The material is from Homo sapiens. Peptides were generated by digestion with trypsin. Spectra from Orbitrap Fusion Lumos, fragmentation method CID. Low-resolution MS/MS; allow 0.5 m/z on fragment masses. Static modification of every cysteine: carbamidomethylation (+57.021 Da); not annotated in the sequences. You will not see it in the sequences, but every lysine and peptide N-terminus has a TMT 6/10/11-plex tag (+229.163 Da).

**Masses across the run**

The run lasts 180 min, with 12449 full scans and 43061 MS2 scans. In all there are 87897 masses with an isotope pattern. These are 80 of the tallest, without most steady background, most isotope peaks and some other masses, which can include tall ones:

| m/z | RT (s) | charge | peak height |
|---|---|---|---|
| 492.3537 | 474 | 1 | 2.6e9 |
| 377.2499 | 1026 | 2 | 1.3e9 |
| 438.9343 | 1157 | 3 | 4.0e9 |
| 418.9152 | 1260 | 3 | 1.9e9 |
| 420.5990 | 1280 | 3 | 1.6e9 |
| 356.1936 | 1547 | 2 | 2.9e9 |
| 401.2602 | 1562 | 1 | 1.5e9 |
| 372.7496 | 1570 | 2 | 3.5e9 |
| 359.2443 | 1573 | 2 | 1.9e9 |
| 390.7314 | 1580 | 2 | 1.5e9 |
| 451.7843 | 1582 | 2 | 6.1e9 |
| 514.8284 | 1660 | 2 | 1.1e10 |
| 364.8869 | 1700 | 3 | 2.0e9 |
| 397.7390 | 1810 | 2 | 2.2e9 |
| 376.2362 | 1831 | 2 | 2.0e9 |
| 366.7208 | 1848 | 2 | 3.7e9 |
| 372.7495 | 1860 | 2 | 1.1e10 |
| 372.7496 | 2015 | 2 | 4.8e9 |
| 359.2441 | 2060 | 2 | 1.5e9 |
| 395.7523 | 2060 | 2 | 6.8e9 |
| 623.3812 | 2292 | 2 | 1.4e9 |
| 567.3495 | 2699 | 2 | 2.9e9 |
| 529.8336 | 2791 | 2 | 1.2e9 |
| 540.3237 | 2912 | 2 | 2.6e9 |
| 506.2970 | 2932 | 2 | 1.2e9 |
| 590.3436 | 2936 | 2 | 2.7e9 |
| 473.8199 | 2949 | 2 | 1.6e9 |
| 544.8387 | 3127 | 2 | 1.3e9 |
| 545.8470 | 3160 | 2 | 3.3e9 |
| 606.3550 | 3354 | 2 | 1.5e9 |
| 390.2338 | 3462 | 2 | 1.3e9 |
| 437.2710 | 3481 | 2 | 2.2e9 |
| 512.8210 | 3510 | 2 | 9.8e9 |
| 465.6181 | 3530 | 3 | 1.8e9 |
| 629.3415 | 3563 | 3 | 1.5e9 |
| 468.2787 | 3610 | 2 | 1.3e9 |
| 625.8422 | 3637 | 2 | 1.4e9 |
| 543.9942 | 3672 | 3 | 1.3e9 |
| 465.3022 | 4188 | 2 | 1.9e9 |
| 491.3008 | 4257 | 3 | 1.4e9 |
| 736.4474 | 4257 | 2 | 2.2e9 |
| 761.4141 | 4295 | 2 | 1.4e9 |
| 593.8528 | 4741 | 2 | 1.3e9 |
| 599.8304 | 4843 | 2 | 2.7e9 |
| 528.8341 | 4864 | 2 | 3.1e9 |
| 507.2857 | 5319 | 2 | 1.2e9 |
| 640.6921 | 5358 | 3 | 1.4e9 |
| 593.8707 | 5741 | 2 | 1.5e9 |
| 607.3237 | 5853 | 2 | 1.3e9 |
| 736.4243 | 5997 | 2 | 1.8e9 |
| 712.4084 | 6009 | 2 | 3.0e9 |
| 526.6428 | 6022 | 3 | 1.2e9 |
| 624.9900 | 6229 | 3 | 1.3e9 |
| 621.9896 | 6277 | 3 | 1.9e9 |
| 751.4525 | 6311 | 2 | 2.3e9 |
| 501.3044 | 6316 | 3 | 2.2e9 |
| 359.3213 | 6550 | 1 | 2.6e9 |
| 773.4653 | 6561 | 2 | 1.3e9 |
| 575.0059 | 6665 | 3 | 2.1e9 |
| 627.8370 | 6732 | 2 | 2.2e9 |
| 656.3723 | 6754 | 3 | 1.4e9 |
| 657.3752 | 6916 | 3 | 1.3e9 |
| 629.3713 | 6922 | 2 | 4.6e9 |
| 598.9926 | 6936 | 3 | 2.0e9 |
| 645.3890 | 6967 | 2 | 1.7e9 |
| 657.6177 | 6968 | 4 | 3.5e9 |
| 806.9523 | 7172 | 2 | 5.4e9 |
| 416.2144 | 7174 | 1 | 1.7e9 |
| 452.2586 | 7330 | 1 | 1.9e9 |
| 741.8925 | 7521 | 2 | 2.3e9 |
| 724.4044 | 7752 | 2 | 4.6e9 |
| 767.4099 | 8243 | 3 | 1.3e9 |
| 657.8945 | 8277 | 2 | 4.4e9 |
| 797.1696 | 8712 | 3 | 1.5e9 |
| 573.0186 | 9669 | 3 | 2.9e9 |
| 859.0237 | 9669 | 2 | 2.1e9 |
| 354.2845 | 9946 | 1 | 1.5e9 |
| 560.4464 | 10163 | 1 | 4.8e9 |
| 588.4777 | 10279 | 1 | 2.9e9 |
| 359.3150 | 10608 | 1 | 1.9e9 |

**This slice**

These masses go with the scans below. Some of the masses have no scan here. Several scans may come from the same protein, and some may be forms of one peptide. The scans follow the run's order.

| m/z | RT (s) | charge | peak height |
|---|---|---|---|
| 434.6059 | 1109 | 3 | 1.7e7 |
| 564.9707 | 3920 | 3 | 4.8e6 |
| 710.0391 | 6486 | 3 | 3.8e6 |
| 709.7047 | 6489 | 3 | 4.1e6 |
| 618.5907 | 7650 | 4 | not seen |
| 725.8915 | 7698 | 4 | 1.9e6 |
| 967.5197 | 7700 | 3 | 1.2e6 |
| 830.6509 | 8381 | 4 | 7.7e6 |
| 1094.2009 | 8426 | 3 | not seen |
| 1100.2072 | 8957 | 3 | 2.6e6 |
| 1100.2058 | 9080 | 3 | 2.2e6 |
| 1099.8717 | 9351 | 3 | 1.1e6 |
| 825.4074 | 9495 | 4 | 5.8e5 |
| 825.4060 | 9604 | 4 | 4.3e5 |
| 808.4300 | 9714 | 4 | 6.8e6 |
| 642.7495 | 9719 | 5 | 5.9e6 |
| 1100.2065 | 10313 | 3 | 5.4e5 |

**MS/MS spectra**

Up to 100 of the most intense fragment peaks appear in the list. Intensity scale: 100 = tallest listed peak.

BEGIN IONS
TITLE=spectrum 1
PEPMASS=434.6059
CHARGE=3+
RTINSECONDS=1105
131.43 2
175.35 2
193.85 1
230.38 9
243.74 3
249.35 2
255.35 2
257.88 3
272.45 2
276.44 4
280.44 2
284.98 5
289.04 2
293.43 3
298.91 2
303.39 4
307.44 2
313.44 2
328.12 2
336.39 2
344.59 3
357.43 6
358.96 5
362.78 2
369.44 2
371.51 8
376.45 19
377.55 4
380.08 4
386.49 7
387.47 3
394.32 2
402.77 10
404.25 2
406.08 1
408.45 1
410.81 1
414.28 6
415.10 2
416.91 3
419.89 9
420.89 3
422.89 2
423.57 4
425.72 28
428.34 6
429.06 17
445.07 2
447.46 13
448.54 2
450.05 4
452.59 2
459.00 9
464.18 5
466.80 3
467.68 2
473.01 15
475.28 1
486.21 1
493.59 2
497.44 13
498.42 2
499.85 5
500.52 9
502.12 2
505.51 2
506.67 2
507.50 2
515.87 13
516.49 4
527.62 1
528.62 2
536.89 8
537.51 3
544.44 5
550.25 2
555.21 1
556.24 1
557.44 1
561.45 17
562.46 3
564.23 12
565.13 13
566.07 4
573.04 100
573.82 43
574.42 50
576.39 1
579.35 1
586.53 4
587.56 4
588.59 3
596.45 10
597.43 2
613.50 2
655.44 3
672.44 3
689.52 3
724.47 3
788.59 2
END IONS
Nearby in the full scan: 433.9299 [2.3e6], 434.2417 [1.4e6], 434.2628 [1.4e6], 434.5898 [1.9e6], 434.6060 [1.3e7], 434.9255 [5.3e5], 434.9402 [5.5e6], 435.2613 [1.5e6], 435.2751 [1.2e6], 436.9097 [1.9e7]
Peak identities: 371.51: b4++ | 376.45: y1 | 377.55: y1 isotope | 386.49: b1 | 447.46: y2 | 448.54: y2 isotope | 459.00: y6++ | 497.44: b2-NH3 | 498.42: b2-NH3 isotope | 561.45: y3 | 562.46: y3 isotope | 596.45: b3-NH3 | 597.43: b3-NH3 isotope | 613.50: b3 | 689.52: y4
Proposed peptide: RQVQNAK (firm)
Source protein: REST corepressor 3 (RCOR3, Q9P2K3)

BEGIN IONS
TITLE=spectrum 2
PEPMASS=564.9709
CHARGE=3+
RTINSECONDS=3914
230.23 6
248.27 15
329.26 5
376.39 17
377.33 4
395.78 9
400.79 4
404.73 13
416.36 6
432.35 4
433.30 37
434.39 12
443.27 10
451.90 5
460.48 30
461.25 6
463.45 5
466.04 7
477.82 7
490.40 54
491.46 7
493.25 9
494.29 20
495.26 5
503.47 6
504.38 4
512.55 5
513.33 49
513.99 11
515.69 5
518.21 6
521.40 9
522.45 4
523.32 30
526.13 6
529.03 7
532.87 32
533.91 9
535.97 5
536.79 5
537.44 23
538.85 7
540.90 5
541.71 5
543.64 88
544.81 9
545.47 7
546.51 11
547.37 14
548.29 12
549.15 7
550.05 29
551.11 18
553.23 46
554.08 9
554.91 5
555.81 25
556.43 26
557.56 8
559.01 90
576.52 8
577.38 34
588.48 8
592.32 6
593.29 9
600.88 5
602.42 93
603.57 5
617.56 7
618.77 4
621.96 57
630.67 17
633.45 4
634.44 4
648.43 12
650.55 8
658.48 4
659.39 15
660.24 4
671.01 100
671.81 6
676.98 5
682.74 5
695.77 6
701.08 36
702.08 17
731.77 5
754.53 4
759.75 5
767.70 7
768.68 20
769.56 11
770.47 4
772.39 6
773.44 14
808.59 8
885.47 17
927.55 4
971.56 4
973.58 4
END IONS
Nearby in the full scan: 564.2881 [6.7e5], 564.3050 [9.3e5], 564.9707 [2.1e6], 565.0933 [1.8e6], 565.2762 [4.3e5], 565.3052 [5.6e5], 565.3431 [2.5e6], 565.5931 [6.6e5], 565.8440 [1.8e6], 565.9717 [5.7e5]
Peak identities: 329.26: b1 | 376.39: y1 | 377.33: y1 isotope | 404.73: y6++ | 433.30: y2 | 434.39: y2 isotope | 443.27: b7++ | 490.40: y3 | 491.46: y3 isotope | 513.33: b3 | 523.32: b8++ | 577.38: y4 | 593.29: b10-H2O++ | 602.42: b10++ | 621.96: b11-H2O++ | 648.43: y5 | 650.55: b12-H2O++ | 659.39: b12++ | 772.39: b6 | 885.47: b7
Proposed peptide: VSPDGSLCASGGK (firm)
Source protein: Small ribosomal subunit protein RACK1 (RACK1, P63244)

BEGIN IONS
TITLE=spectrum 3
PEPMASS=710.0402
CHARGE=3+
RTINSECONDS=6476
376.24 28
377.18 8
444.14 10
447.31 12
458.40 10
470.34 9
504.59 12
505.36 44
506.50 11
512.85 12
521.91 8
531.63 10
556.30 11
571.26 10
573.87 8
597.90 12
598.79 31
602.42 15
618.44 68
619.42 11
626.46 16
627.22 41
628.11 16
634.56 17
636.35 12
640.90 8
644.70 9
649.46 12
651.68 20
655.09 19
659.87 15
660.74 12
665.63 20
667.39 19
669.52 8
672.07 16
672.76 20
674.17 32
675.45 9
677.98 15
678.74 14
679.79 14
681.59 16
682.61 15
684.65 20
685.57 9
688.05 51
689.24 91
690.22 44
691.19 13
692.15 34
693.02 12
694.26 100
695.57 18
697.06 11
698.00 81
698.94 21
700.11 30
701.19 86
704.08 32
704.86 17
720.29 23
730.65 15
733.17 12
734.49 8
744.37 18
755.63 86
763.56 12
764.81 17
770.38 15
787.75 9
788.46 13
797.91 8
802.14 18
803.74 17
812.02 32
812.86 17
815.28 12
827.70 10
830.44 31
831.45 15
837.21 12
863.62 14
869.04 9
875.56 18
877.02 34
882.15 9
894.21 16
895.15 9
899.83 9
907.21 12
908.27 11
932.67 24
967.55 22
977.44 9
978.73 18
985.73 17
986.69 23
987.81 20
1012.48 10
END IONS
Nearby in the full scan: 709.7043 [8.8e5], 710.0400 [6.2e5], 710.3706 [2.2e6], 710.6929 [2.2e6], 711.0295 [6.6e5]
Peak identities: 376.24: y1 | 377.18: y1 isotope | 505.36: y2 | 506.50: y2 isotope | 512.85: b7++ | 602.42: b3 | 618.44: y3 | 619.42: y3 isotope | 627.22: b10++ | 649.46: y10++ | 689.24: y4 | 690.22: y4 isotope | 704.08: parent-H2O+++ | 755.63: b12++ | 763.56: y12++ | 812.02: b13++ | 830.44: b5 | 831.45: b5 isotope | 875.56: y5 | 932.67: y6 | 967.55: b6
Proposed peptide: GWEVEHGGNGWAIEK with an M+1 precursor (good); GWEVEHGGN(+0.98)GWAIEK (speculative)
Source protein: F-box only protein 17 (FBXO17, Q96EF6)

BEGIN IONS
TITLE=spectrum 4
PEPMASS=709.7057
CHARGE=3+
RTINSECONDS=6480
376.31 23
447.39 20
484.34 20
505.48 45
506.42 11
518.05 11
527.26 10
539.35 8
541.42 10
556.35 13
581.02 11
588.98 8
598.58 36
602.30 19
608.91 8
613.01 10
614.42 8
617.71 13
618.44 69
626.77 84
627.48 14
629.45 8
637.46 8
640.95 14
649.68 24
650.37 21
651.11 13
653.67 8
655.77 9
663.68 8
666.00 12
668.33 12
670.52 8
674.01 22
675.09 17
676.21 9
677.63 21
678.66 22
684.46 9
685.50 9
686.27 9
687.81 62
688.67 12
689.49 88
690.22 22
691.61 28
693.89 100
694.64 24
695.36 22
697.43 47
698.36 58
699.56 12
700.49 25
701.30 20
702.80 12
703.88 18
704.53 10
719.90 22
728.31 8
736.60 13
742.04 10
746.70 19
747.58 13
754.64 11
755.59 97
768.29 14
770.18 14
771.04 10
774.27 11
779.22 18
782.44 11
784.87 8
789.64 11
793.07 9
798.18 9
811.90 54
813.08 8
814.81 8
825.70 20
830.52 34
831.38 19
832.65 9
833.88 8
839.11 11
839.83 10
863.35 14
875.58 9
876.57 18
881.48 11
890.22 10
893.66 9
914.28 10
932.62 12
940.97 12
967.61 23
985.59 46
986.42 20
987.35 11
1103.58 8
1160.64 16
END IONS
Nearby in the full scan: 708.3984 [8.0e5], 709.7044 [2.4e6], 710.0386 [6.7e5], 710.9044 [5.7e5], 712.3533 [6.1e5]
Peak identities: 376.31: y1 | 484.34: b6++ | 505.48: y2 | 506.42: y2 isotope | 541.42: b8++ | 581.02: y9++ | 598.58: b9++ | 602.30: b3 | 618.44: y3 | 626.77: b10++ | 649.68: y10++ | 689.49: y4 | 719.90: b11++ | 755.59: b12++ | 811.90: b13++ | 830.52: b5 | 831.38: b5 isotope | 875.58: y5 | 876.57: b14++ | 932.62: y6 | 967.61: b6 | 1103.58: y8 | 1160.64: y9
Proposed peptide: GWEVEHGGNGWAIEK (firm)
Source protein: F-box only protein 17 (FBXO17, Q96EF6)

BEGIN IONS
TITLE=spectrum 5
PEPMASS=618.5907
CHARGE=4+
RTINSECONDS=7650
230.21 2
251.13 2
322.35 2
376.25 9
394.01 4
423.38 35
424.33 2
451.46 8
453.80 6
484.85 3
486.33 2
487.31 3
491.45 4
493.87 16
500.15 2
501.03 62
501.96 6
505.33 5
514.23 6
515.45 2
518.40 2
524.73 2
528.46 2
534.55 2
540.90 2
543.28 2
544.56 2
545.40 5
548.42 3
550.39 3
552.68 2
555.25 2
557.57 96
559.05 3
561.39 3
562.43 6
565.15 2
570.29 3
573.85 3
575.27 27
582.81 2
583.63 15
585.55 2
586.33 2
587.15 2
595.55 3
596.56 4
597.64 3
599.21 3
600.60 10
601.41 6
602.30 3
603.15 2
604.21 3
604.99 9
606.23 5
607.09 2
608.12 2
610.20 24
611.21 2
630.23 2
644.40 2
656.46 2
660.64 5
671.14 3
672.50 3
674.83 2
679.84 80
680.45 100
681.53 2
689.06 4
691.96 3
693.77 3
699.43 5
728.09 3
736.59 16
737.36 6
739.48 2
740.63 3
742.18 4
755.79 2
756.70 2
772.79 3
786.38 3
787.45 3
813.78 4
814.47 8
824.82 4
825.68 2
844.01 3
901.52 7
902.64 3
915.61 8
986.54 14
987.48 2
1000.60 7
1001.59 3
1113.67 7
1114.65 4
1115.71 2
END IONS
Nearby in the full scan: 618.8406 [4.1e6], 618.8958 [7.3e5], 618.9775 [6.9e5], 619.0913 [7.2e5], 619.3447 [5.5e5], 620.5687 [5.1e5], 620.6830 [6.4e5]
Peak identities: 376.25: y1 | 423.38: y5++ | 501.03: b8++ | 505.33: y2 | 543.28: b3 | 557.57: b9++ | 679.84: y10++ | 736.59: y11++ | 901.52: b7 | 902.64: b7 isotope | 1000.60: b8 | 1001.59: b8 isotope | 1113.67: b9 | 1114.65: b9 isotope
Proposed peptide: TVLTAADVLPDGPFPQDEK (firm)
Source protein: Coiled-coil domain-containing protein 134 (CCDC134, Q9H6E4)

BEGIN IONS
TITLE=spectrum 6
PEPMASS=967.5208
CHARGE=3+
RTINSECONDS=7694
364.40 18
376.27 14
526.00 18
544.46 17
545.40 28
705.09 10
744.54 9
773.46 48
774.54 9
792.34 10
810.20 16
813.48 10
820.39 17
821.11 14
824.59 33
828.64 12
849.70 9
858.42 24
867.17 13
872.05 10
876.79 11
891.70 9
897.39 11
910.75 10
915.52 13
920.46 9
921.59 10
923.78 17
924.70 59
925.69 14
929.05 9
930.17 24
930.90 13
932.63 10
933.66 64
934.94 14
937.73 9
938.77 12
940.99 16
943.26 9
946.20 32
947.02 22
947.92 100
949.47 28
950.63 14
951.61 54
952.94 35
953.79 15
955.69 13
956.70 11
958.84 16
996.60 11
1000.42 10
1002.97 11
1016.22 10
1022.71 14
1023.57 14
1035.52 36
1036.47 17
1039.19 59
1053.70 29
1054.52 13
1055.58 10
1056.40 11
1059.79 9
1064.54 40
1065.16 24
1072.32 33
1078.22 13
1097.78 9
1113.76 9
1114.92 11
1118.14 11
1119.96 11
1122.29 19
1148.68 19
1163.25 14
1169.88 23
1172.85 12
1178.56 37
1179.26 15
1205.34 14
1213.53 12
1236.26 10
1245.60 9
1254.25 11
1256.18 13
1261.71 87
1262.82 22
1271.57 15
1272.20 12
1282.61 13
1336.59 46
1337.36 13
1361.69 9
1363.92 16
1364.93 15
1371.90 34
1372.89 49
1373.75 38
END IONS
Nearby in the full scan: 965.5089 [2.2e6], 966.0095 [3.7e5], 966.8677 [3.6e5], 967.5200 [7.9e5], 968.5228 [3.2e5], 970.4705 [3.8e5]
Peak identities: 376.27: y1 | 545.40: b3 | 773.46: b5 | 774.54: b5 isotope | 810.20: b10++ | 824.59: y5 | 867.17: b11++ | 920.46: b6 | 921.59: y6-H2O | 924.70: b12++ | 933.66: y12++ | 1035.52: b7 | 1036.47: b7 isotope | 1039.19: b14++ | 1053.70: y7 | 1054.52: y7 isotope | 1064.54: y14++ | 1122.29: y15++ | 1148.68: b8 | 1163.25: b16++ | 1178.56: y16++ | 1236.26: y17++ | 1261.71: b9 | 1262.82: b9 isotope
Proposed peptide: EADIDFDIIKNDNDTFTVK (firm)
Source protein: Filamin-C (FLNC, Q14315)

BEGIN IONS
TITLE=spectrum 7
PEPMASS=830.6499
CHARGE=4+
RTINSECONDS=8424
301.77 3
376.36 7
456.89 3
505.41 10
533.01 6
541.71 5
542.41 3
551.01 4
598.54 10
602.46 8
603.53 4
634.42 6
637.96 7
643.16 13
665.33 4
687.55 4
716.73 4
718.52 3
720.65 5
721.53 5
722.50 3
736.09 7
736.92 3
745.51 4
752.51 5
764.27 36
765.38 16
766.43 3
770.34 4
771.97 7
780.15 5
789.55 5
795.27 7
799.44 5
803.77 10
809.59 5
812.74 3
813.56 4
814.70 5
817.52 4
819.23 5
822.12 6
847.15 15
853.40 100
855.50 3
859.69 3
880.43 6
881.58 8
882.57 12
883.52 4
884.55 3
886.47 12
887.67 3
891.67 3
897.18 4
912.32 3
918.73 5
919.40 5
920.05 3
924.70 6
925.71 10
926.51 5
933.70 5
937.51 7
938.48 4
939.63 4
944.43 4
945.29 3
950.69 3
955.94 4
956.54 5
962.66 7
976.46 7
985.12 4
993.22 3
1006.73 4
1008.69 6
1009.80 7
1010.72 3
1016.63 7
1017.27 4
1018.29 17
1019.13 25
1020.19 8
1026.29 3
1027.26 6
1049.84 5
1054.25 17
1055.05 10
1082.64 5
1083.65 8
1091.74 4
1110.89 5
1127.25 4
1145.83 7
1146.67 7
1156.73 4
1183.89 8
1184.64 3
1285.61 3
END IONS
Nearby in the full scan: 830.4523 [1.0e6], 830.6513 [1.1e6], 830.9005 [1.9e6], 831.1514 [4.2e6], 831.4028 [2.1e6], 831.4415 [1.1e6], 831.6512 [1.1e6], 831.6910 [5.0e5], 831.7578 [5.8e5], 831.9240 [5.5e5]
Peak identities: 643.16: b10++ | 752.51: b5 | 880.43: y7 | 925.71: y17++ | 937.51: y8 | 938.48: y8 isotope | 1054.25: y19++
Proposed peptide: AEPPQCTSLAWSADGQTLFAGYTDNLVR plus a sodium ion in place of a proton (+21.982 Da), site not determined (tentative)
Source protein: Small ribosomal subunit protein RACK1 (RACK1, P63244), if the peptide is right

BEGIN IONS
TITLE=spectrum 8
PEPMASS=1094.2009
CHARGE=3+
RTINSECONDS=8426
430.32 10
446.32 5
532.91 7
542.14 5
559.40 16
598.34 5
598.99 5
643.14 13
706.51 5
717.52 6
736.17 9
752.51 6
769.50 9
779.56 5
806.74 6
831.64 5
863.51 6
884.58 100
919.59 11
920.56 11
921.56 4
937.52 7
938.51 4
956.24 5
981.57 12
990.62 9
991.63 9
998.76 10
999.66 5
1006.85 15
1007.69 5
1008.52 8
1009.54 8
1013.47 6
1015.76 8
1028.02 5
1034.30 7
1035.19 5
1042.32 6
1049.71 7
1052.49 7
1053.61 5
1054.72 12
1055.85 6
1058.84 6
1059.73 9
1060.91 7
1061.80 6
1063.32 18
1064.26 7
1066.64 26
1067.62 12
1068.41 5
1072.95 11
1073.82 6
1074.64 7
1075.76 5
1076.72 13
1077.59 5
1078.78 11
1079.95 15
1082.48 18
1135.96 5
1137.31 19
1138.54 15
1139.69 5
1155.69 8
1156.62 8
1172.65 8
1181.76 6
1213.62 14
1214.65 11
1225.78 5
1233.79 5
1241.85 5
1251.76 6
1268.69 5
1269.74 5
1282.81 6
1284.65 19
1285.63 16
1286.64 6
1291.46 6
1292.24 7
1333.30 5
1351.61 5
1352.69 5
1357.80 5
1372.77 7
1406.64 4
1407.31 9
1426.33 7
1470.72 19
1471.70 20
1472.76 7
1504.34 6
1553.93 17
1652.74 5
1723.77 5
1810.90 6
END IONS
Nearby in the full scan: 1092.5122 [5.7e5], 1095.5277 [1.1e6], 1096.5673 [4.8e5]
Peak identities: 430.32: b2 | 598.34: y5-H2O | 717.52: y6 | 752.51: b5 | 769.50: y14++ | 884.58: a6 | 919.59: y8-H2O | 920.56: y8-NH3 | 921.56: y8-NH3 isotope | 937.52: y8 | 938.51: y8 isotope | 1006.85: b17++ | 1008.52: y9 | 1013.47: b7 | 1054.72: b18-H2O++ | 1063.32: b18++ | 1137.31: b19++ | 1155.69: y10 | 1156.62: y10 isotope | 1172.65: b20++ | 1213.62: b9 | 1214.65: b9 isotope | 1268.69: y11 | 1269.74: y11 isotope | 1282.81: b22++ | 1284.65: b10 | 1285.63: b10 isotope | 1333.30: b23++ | 1351.61: y12-H2O | 1352.69: y12-NH3 | 1426.33: y26++ | 1470.72: b11 | 1471.70: b11 isotope | 1504.34: b26++ | 1553.93: b27++ | 1652.74: y15 | 1723.77: y16 | 1810.90: y17
Proposed peptide: AEPPQCTSLAWSADGQ(-17.03)TLFAGYTDNLVR (fair)
Source protein: Small ribosomal subunit protein RACK1 (RACK1, P63244), if the peptide is right

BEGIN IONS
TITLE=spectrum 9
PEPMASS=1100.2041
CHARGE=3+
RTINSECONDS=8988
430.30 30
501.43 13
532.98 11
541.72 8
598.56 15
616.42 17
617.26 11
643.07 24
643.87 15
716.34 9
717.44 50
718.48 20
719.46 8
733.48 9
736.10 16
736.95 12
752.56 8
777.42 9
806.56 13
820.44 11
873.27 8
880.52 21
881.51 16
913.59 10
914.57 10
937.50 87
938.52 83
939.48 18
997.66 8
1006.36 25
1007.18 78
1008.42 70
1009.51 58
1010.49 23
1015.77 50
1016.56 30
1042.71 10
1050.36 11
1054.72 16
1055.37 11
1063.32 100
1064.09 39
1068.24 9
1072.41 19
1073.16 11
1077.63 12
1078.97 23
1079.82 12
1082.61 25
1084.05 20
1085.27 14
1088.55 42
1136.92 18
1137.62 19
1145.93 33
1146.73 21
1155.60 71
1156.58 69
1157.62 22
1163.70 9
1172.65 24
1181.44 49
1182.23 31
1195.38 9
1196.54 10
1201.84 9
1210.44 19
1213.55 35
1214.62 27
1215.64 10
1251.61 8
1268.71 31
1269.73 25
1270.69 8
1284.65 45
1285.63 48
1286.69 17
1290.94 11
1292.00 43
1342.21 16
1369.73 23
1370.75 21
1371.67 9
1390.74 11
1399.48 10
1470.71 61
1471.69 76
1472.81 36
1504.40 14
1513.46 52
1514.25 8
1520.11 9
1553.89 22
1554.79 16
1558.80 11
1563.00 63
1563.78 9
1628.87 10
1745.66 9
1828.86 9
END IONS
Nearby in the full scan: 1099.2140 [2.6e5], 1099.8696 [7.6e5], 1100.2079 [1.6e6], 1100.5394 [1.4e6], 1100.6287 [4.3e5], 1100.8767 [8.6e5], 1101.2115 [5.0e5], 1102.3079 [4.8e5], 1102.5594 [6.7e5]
Peak identities: 430.30: b2 | 501.43: y4 | 616.42: y5 | 717.44: y6 | 718.48: y6 isotope | 873.27: b14++ | 880.52: y7 | 913.59: b6 | 937.50: y8 | 1007.18: b17-H2O++ or y18++ | 1015.77: b17++ | 1145.93: b19++ | 1155.60: y10 | 1172.65: b20-H2O++ | 1181.44: b20++ | 1210.44: b21++ | 1251.61: y11-NH3 | 1268.71: y11 | 1269.73: y11 isotope | 1285.63: b10 | 1286.69: b10 isotope | 1292.00: b22++ | 1342.21: b23++ | 1369.73: y12 | 1370.75: y12 isotope | 1390.74: b24-H2O++ | 1471.69: b11 | 1472.81: b11 isotope | 1504.40: b26-H2O++ | 1513.46: b26++ | 1553.89: b27-H2O++ | 1558.80: b12 | 1563.00: b27++
Proposed peptide: AEPPQ(+0.98)CTSLAWSADGQTLFAGYTDNLVR (tentative); AEPPQCTSLAWSADGQTLFAGYTDNLVR with an M+1 precursor (speculative); AEPPQCTSLAWSADGQ(+0.98)TLFAGYTDNLVR (speculative)
Source protein: Small ribosomal subunit protein RACK1 (RACK1, P63244), if the peptide is right

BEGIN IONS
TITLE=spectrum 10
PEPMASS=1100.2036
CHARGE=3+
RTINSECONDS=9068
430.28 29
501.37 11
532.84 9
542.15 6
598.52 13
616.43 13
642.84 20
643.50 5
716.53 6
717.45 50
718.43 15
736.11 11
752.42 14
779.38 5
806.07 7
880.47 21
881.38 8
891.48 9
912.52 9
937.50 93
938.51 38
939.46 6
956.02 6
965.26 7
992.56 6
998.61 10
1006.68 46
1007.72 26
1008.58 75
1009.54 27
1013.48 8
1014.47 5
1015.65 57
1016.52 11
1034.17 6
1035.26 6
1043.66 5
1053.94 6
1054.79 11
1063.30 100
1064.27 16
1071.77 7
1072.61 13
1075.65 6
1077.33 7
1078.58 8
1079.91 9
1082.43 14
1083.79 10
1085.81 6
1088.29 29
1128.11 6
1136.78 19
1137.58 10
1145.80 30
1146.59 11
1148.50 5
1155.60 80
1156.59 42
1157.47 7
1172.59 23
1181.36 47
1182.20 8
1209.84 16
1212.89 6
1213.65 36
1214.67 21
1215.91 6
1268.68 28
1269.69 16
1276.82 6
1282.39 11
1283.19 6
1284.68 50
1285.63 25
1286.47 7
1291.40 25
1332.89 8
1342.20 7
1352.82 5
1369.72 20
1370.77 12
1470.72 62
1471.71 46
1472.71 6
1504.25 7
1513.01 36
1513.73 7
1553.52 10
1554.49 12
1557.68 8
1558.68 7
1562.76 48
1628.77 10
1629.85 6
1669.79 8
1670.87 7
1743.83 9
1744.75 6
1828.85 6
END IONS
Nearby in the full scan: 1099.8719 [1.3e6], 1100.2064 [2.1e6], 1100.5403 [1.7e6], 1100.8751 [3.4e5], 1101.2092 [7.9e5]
Peak identities: 430.28: b2 | 501.37: y4 | 616.43: y5 | 642.84: b10++ | 717.45: y6 | 718.43: y6 isotope | 736.11: b11++ | 752.42: b5 | 880.47: y7 | 881.38: y7 isotope | 912.52: b6 | 937.50: y8 | 938.51: y8 isotope | 1008.58: y9 | 1009.54: y9 isotope | 1013.48: b7 | 1014.47: b7 isotope | 1043.66: y19++ | 1072.61: b18++ | 1155.60: y10 | 1156.59: y10 isotope | 1172.59: b20-H2O++ | 1181.36: b20++ | 1213.65: b9 | 1214.67: b9 isotope | 1268.68: y11 | 1269.69: y11 isotope | 1284.68: b10 | 1285.63: b10 isotope | 1342.20: b23++ | 1369.72: y12 | 1370.77: y12 isotope | 1470.72: b11 | 1471.71: b11 isotope | 1504.25: b26-H2O++ | 1513.01: b26++ | 1557.68: b12 | 1558.68: b12 isotope | 1562.76: b27++ | 1628.77: b13 | 1629.85: b13 isotope | 1743.83: b14 | 1744.75: b14 isotope | 1828.85: y17
Proposed peptide: AEPPQCTSLAWSADGQ(+0.98)TLFAGYTDNLVR (fair); AEPPQCTSLAWSADGQTLFAGYTDNLVR with an M+1 precursor (speculative)
Source protein: Small ribosomal subunit protein RACK1 (RACK1, P63244)

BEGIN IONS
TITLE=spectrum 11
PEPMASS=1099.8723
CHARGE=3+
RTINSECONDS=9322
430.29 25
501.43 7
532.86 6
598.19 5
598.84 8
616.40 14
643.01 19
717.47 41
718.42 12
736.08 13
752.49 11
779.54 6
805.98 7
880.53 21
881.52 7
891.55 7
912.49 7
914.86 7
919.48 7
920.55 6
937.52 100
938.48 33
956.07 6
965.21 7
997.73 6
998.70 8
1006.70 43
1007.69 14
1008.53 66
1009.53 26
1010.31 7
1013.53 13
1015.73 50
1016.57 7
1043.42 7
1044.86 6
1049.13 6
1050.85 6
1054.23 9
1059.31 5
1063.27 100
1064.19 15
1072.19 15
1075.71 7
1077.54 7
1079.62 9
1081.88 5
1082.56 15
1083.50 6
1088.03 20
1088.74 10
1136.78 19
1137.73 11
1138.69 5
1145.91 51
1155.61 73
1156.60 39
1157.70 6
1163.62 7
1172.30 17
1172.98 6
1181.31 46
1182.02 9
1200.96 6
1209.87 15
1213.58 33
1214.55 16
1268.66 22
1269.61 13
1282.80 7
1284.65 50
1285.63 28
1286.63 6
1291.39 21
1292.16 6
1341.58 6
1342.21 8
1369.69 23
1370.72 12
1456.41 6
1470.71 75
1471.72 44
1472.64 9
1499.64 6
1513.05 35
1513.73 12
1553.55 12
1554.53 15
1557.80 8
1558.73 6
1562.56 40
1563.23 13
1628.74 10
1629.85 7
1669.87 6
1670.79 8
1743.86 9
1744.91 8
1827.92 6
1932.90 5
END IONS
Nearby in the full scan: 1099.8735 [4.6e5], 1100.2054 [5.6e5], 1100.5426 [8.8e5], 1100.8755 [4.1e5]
Peak identities: 430.29: b2 | 501.43: y4 | 616.40: y5 | 643.01: b10++ | 717.47: y6 | 718.42: y6 isotope | 736.08: b11++ | 752.49: b5 | 880.53: y7 | 881.52: y7 isotope | 912.49: b6 | 919.48: y8-H2O | 937.52: y8 | 938.48: y8 isotope | 956.07: b16-H2O++ | 965.21: b16++ | 1006.70: b17-H2O++ | 1008.53: y9 | 1009.53: y9 isotope | 1013.53: b7 | 1015.73: b17++ | 1063.27: b18-H2O++ | 1072.19: b18++ | 1082.56: b8-H2O | 1136.78: b19-H2O++ | 1145.91: b19++ | 1155.61: y10 | 1156.60: y10 isotope | 1172.30: b20-H2O++ | 1181.31: b20++ | 1209.87: b21++ | 1213.58: b9 | 1214.55: b9 isotope | 1268.66: y11 | 1269.61: y11 isotope | 1284.65: b10 | 1285.63: b10 isotope | 1291.39: b22++ | 1341.58: b23++ | 1369.69: y12 | 1370.72: y12 isotope | 1456.41: b25++ | 1470.71: b11 | 1471.72: b11 isotope | 1513.05: b26++ | 1553.55: b27-H2O++ | 1557.80: b12 | 1558.73: b12 isotope | 1562.56: b27++ | 1628.74: b13 | 1629.85: b13 isotope | 1669.87: y15 | 1670.79: y15 isotope | 1743.86: b14 | 1744.91: b14 isotope | 1827.92: y17
Proposed peptide: AEPPQCTSLAWSADGQTLFAGYTDNLVR (firm)
Source protein: Small ribosomal subunit protein RACK1 (RACK1, P63244)

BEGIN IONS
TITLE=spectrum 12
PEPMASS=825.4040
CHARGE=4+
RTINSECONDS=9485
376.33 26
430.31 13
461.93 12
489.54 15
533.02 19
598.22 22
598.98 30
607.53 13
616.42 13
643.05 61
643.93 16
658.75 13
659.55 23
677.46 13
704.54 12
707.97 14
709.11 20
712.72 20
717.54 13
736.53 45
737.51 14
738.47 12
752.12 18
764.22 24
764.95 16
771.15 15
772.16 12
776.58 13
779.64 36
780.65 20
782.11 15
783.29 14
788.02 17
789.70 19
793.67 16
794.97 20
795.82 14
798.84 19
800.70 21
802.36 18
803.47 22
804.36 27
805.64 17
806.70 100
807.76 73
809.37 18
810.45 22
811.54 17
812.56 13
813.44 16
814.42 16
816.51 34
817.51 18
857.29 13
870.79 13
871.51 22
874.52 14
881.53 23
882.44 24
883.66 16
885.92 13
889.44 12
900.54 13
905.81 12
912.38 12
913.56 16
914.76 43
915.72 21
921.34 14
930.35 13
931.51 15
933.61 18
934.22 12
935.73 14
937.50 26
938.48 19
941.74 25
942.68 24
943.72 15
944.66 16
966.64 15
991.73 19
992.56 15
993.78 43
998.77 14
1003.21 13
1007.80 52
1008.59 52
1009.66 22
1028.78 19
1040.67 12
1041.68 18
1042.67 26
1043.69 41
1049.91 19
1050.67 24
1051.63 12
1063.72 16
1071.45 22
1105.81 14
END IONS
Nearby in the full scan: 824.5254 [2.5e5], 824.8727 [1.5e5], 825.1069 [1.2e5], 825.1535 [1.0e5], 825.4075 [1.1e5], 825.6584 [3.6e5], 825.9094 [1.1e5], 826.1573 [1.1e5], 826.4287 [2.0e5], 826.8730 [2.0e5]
Peak identities: 430.31: b2 | 616.42: y5 | 643.05: b10++ | 717.54: y6 | 912.38: b6 | 914.76: y17++ | 937.50: y8 | 938.48: y8 isotope | 1007.80: y18++ | 1008.59: y9 | 1009.66: y9 isotope
Proposed peptide: AEPPQCTSLAWSADGQTLFAGYTDNLVR with an M+1 precursor (tentative); AEPPQCTSLAWSADGQ(+0.98)TLFAGYTDNLVR (speculative)
Source protein: Small ribosomal subunit protein RACK1 (RACK1, P63244), if the peptide is right

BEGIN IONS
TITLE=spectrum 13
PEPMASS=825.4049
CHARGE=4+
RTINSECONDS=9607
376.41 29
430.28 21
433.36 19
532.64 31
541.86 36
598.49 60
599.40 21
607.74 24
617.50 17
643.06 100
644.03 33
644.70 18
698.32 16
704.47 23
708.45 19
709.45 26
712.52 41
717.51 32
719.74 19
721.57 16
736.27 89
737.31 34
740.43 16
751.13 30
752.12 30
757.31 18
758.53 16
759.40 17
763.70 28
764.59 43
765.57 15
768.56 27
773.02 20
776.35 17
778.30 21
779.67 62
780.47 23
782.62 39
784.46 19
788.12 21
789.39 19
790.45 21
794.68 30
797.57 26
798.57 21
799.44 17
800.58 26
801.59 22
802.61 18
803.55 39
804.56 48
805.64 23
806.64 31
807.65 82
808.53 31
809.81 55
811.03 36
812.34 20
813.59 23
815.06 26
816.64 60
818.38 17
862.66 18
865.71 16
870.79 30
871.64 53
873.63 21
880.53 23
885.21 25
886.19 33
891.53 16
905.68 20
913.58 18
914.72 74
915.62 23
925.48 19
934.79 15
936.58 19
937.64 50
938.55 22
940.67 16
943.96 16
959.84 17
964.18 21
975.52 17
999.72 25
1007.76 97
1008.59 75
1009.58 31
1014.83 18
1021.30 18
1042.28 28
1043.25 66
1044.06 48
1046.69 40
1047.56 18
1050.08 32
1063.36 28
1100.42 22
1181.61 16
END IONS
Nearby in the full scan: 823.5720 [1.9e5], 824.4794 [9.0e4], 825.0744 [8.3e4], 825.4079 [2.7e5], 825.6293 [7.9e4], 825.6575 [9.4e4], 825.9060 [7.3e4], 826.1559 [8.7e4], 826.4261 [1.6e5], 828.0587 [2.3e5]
Peak identities: 430.28: b2 | 717.51: y6 | 870.79: y16++ | 880.53: y7 | 914.72: y17++ | 937.64: y8 | 938.55: y8 isotope | 1007.76: y18++ | 1043.25: y19++ | 1100.42: b8
Proposed peptide: AEPPQCTSLAWSADGQTLFAGYTDNLVR with an M+1 precursor (fair); AEPPQCTSLAWSADGQ(+0.98)TLFAGYTDNLVR (speculative); AEPPQ(+0.98)CTSLAWSADGQTLFAGYTDNLVR (speculative)
Source protein: Small ribosomal subunit protein RACK1 (RACK1, P63244)

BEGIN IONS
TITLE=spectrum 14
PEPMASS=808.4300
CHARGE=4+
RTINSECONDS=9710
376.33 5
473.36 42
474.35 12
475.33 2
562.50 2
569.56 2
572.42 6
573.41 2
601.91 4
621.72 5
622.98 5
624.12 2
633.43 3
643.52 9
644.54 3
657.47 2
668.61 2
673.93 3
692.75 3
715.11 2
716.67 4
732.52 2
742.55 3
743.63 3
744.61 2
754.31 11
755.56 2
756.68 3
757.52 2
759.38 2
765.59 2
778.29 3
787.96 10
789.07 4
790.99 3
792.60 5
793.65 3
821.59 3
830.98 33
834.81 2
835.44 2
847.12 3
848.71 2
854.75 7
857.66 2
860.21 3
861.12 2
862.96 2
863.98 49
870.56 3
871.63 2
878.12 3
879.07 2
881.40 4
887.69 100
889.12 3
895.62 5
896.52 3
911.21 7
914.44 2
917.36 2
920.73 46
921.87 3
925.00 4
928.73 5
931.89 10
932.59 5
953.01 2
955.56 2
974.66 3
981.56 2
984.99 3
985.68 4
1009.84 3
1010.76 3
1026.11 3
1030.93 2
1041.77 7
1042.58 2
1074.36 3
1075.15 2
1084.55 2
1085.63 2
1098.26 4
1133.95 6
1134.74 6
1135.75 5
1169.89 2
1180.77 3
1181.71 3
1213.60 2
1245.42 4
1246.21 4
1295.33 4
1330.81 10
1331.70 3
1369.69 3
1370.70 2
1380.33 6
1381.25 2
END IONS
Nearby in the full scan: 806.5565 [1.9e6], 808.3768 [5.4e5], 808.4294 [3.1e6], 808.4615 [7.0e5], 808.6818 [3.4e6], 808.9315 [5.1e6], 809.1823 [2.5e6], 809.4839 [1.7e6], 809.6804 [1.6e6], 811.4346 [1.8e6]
Peak identities: no assignments
Proposed peptide: unknown

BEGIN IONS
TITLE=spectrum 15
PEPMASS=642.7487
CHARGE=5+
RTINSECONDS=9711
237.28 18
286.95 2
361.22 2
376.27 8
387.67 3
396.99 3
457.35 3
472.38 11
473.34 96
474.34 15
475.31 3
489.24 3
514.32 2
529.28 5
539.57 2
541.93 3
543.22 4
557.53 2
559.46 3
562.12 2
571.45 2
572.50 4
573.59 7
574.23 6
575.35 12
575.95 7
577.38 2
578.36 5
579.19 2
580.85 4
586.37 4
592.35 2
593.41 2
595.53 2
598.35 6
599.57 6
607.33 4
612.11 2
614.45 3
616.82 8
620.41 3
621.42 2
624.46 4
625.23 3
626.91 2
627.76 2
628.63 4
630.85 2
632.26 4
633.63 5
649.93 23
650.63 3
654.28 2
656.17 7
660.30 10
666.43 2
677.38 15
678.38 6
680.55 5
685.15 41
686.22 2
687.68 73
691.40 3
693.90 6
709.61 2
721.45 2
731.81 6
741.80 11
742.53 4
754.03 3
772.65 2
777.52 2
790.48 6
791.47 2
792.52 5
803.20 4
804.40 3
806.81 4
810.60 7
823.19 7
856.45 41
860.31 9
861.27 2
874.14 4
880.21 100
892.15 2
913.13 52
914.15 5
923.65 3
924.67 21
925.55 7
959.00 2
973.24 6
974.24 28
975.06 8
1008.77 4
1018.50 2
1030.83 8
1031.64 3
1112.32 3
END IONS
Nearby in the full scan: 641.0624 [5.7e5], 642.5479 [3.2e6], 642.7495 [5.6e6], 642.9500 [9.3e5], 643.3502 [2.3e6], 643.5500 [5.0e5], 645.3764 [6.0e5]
Peak identities: 237.28: y2++ | 376.27: y1 | 457.35: b2 | 473.34: y2 | 474.34: y2 isotope | 572.50: y3 | 575.35: y8++ | 620.41: b3 | 660.30: y16-H2O+++ | 721.45: b4 | 742.53: y5 | 792.52: b5 | 860.31: b13++ | 924.67: b14++ | 974.24: b15++ | 1030.83: b16++
Proposed peptide: VQYTAYEEGVHLVEVLYDEVAVPK with an M+1 precursor (firm)
Source protein: Filamin-C (FLNC, Q14315)

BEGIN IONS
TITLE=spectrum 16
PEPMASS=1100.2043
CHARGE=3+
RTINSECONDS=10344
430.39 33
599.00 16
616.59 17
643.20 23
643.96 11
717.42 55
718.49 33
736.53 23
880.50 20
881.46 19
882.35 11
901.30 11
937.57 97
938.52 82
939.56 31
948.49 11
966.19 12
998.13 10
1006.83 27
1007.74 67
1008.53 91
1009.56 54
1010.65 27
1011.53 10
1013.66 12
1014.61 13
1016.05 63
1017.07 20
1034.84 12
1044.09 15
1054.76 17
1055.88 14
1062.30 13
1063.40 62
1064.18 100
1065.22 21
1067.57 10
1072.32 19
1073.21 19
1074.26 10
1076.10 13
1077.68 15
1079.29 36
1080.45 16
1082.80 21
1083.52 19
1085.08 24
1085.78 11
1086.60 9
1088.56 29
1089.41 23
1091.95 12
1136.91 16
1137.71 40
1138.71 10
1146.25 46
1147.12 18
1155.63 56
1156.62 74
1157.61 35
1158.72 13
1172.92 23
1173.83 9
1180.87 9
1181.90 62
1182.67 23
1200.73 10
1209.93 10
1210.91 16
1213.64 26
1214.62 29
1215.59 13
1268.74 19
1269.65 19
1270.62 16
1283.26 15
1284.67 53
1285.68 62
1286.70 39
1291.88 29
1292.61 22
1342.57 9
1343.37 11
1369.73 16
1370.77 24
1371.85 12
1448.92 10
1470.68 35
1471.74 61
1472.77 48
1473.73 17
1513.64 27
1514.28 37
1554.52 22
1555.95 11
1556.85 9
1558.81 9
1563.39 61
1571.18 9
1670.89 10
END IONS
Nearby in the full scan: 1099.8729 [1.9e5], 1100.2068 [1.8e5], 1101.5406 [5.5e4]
Compared with scan 11, the neutral mass is about 1.00 Da heavier. The peaks in common include scan 11's b22++, y6, y7, y8, y9, y10, y11 and y12.
Peak identities: 430.39: b2 | 717.42: y6 | 718.49: y6 isotope | 880.50: y7 | 937.57: y8 | 1007.74: y18++ | 1008.53: y9 | 1009.56: y9 isotope | 1014.61: b7 | 1016.05: b17++ | 1083.52: b8-H2O | 1146.25: b19++ | 1155.63: y10 | 1181.90: b20++ | 1214.62: b9 | 1215.59: b9 isotope | 1268.74: y11 | 1269.65: y11 isotope | 1285.68: b10 | 1286.70: b10 isotope | 1291.88: b22++ | 1369.73: y12 | 1471.74: b11 | 1472.77: b11 isotope | 1558.81: b12
Proposed peptide: AEPPQ(+0.98)CTSLAWSADGQTLFAGYTDNLVR (fair); AEPPQCTSLAWSADGQ(+0.98)TLFAGYTDNLVR (speculative)
Source protein: Small ribosomal subunit protein RACK1 (RACK1, P63244)

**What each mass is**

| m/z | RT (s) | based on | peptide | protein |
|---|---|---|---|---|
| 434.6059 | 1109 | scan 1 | RQVQNAK | RCOR3 |
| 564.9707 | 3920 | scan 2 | VSPDGSLCASGGK | RACK1 |
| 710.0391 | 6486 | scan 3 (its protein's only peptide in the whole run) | GWEVEHGGNGWAIEK with an M+1 precursor | FBXO17 (rests on one peptide) |
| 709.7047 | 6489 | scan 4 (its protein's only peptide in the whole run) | GWEVEHGGNGWAIEK | FBXO17 (rests on one peptide) |
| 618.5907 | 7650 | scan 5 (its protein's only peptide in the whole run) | TVLTAADVLPDGPFPQDEK | CCDC134 (rests on one peptide) |
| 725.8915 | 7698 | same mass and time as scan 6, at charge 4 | EADIDFDIIKNDNDTFTVK | FLNC |
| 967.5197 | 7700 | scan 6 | EADIDFDIIKNDNDTFTVK | FLNC |
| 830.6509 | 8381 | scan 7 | AEPPQCTSLAWSADGQTLFAGYTDNLVR and a sodium ion in place of a proton (+21.982 Da), position not fixed by the fragments (only a guess) | RACK1, if the peptide is right |
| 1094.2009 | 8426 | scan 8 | AEPPQCTSLAWSADGQ(-17.03)TLFAGYTDNLVR (uncertain) | RACK1, if the peptide is right |
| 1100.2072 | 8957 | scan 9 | AEPPQ(+0.98)CTSLAWSADGQTLFAGYTDNLVR (uncertain) | RACK1, if the peptide is right |
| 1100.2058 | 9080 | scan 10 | AEPPQCTSLAWSADGQ(+0.98)TLFAGYTDNLVR (uncertain) | RACK1 |
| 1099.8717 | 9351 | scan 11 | AEPPQCTSLAWSADGQTLFAGYTDNLVR | RACK1 |
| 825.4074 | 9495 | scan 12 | AEPPQCTSLAWSADGQTLFAGYTDNLVR with an M+1 precursor (only a guess) | RACK1, if the peptide is right |
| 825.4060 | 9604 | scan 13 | AEPPQCTSLAWSADGQTLFAGYTDNLVR with an M+1 precursor (modification uncertain) | RACK1 |
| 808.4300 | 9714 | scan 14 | unlabelled | - |
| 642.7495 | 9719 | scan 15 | VQYTAYEEGVHLVEVLYDEVAVPK with an M+1 precursor | FLNC |
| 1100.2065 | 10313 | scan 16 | AEPPQ(+0.98)CTSLAWSADGQTLFAGYTDNLVR (site uncertain) | RACK1 |

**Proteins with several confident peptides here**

- Scans 2, 10, 11, 13 and 16: 2 peptides of Small ribosomal subunit protein RACK1 (RACK1, P63244). These scans cover residues 200-212 and 281-308 of its 317 residues. Scans 7, 8, 9 and 12 may belong here too.
- Scans 6 and 15: 2 peptides of Filamin-C (FLNC, Q14315). These scans cover residues 814-832 and 1314-1337 of its 2725 residues.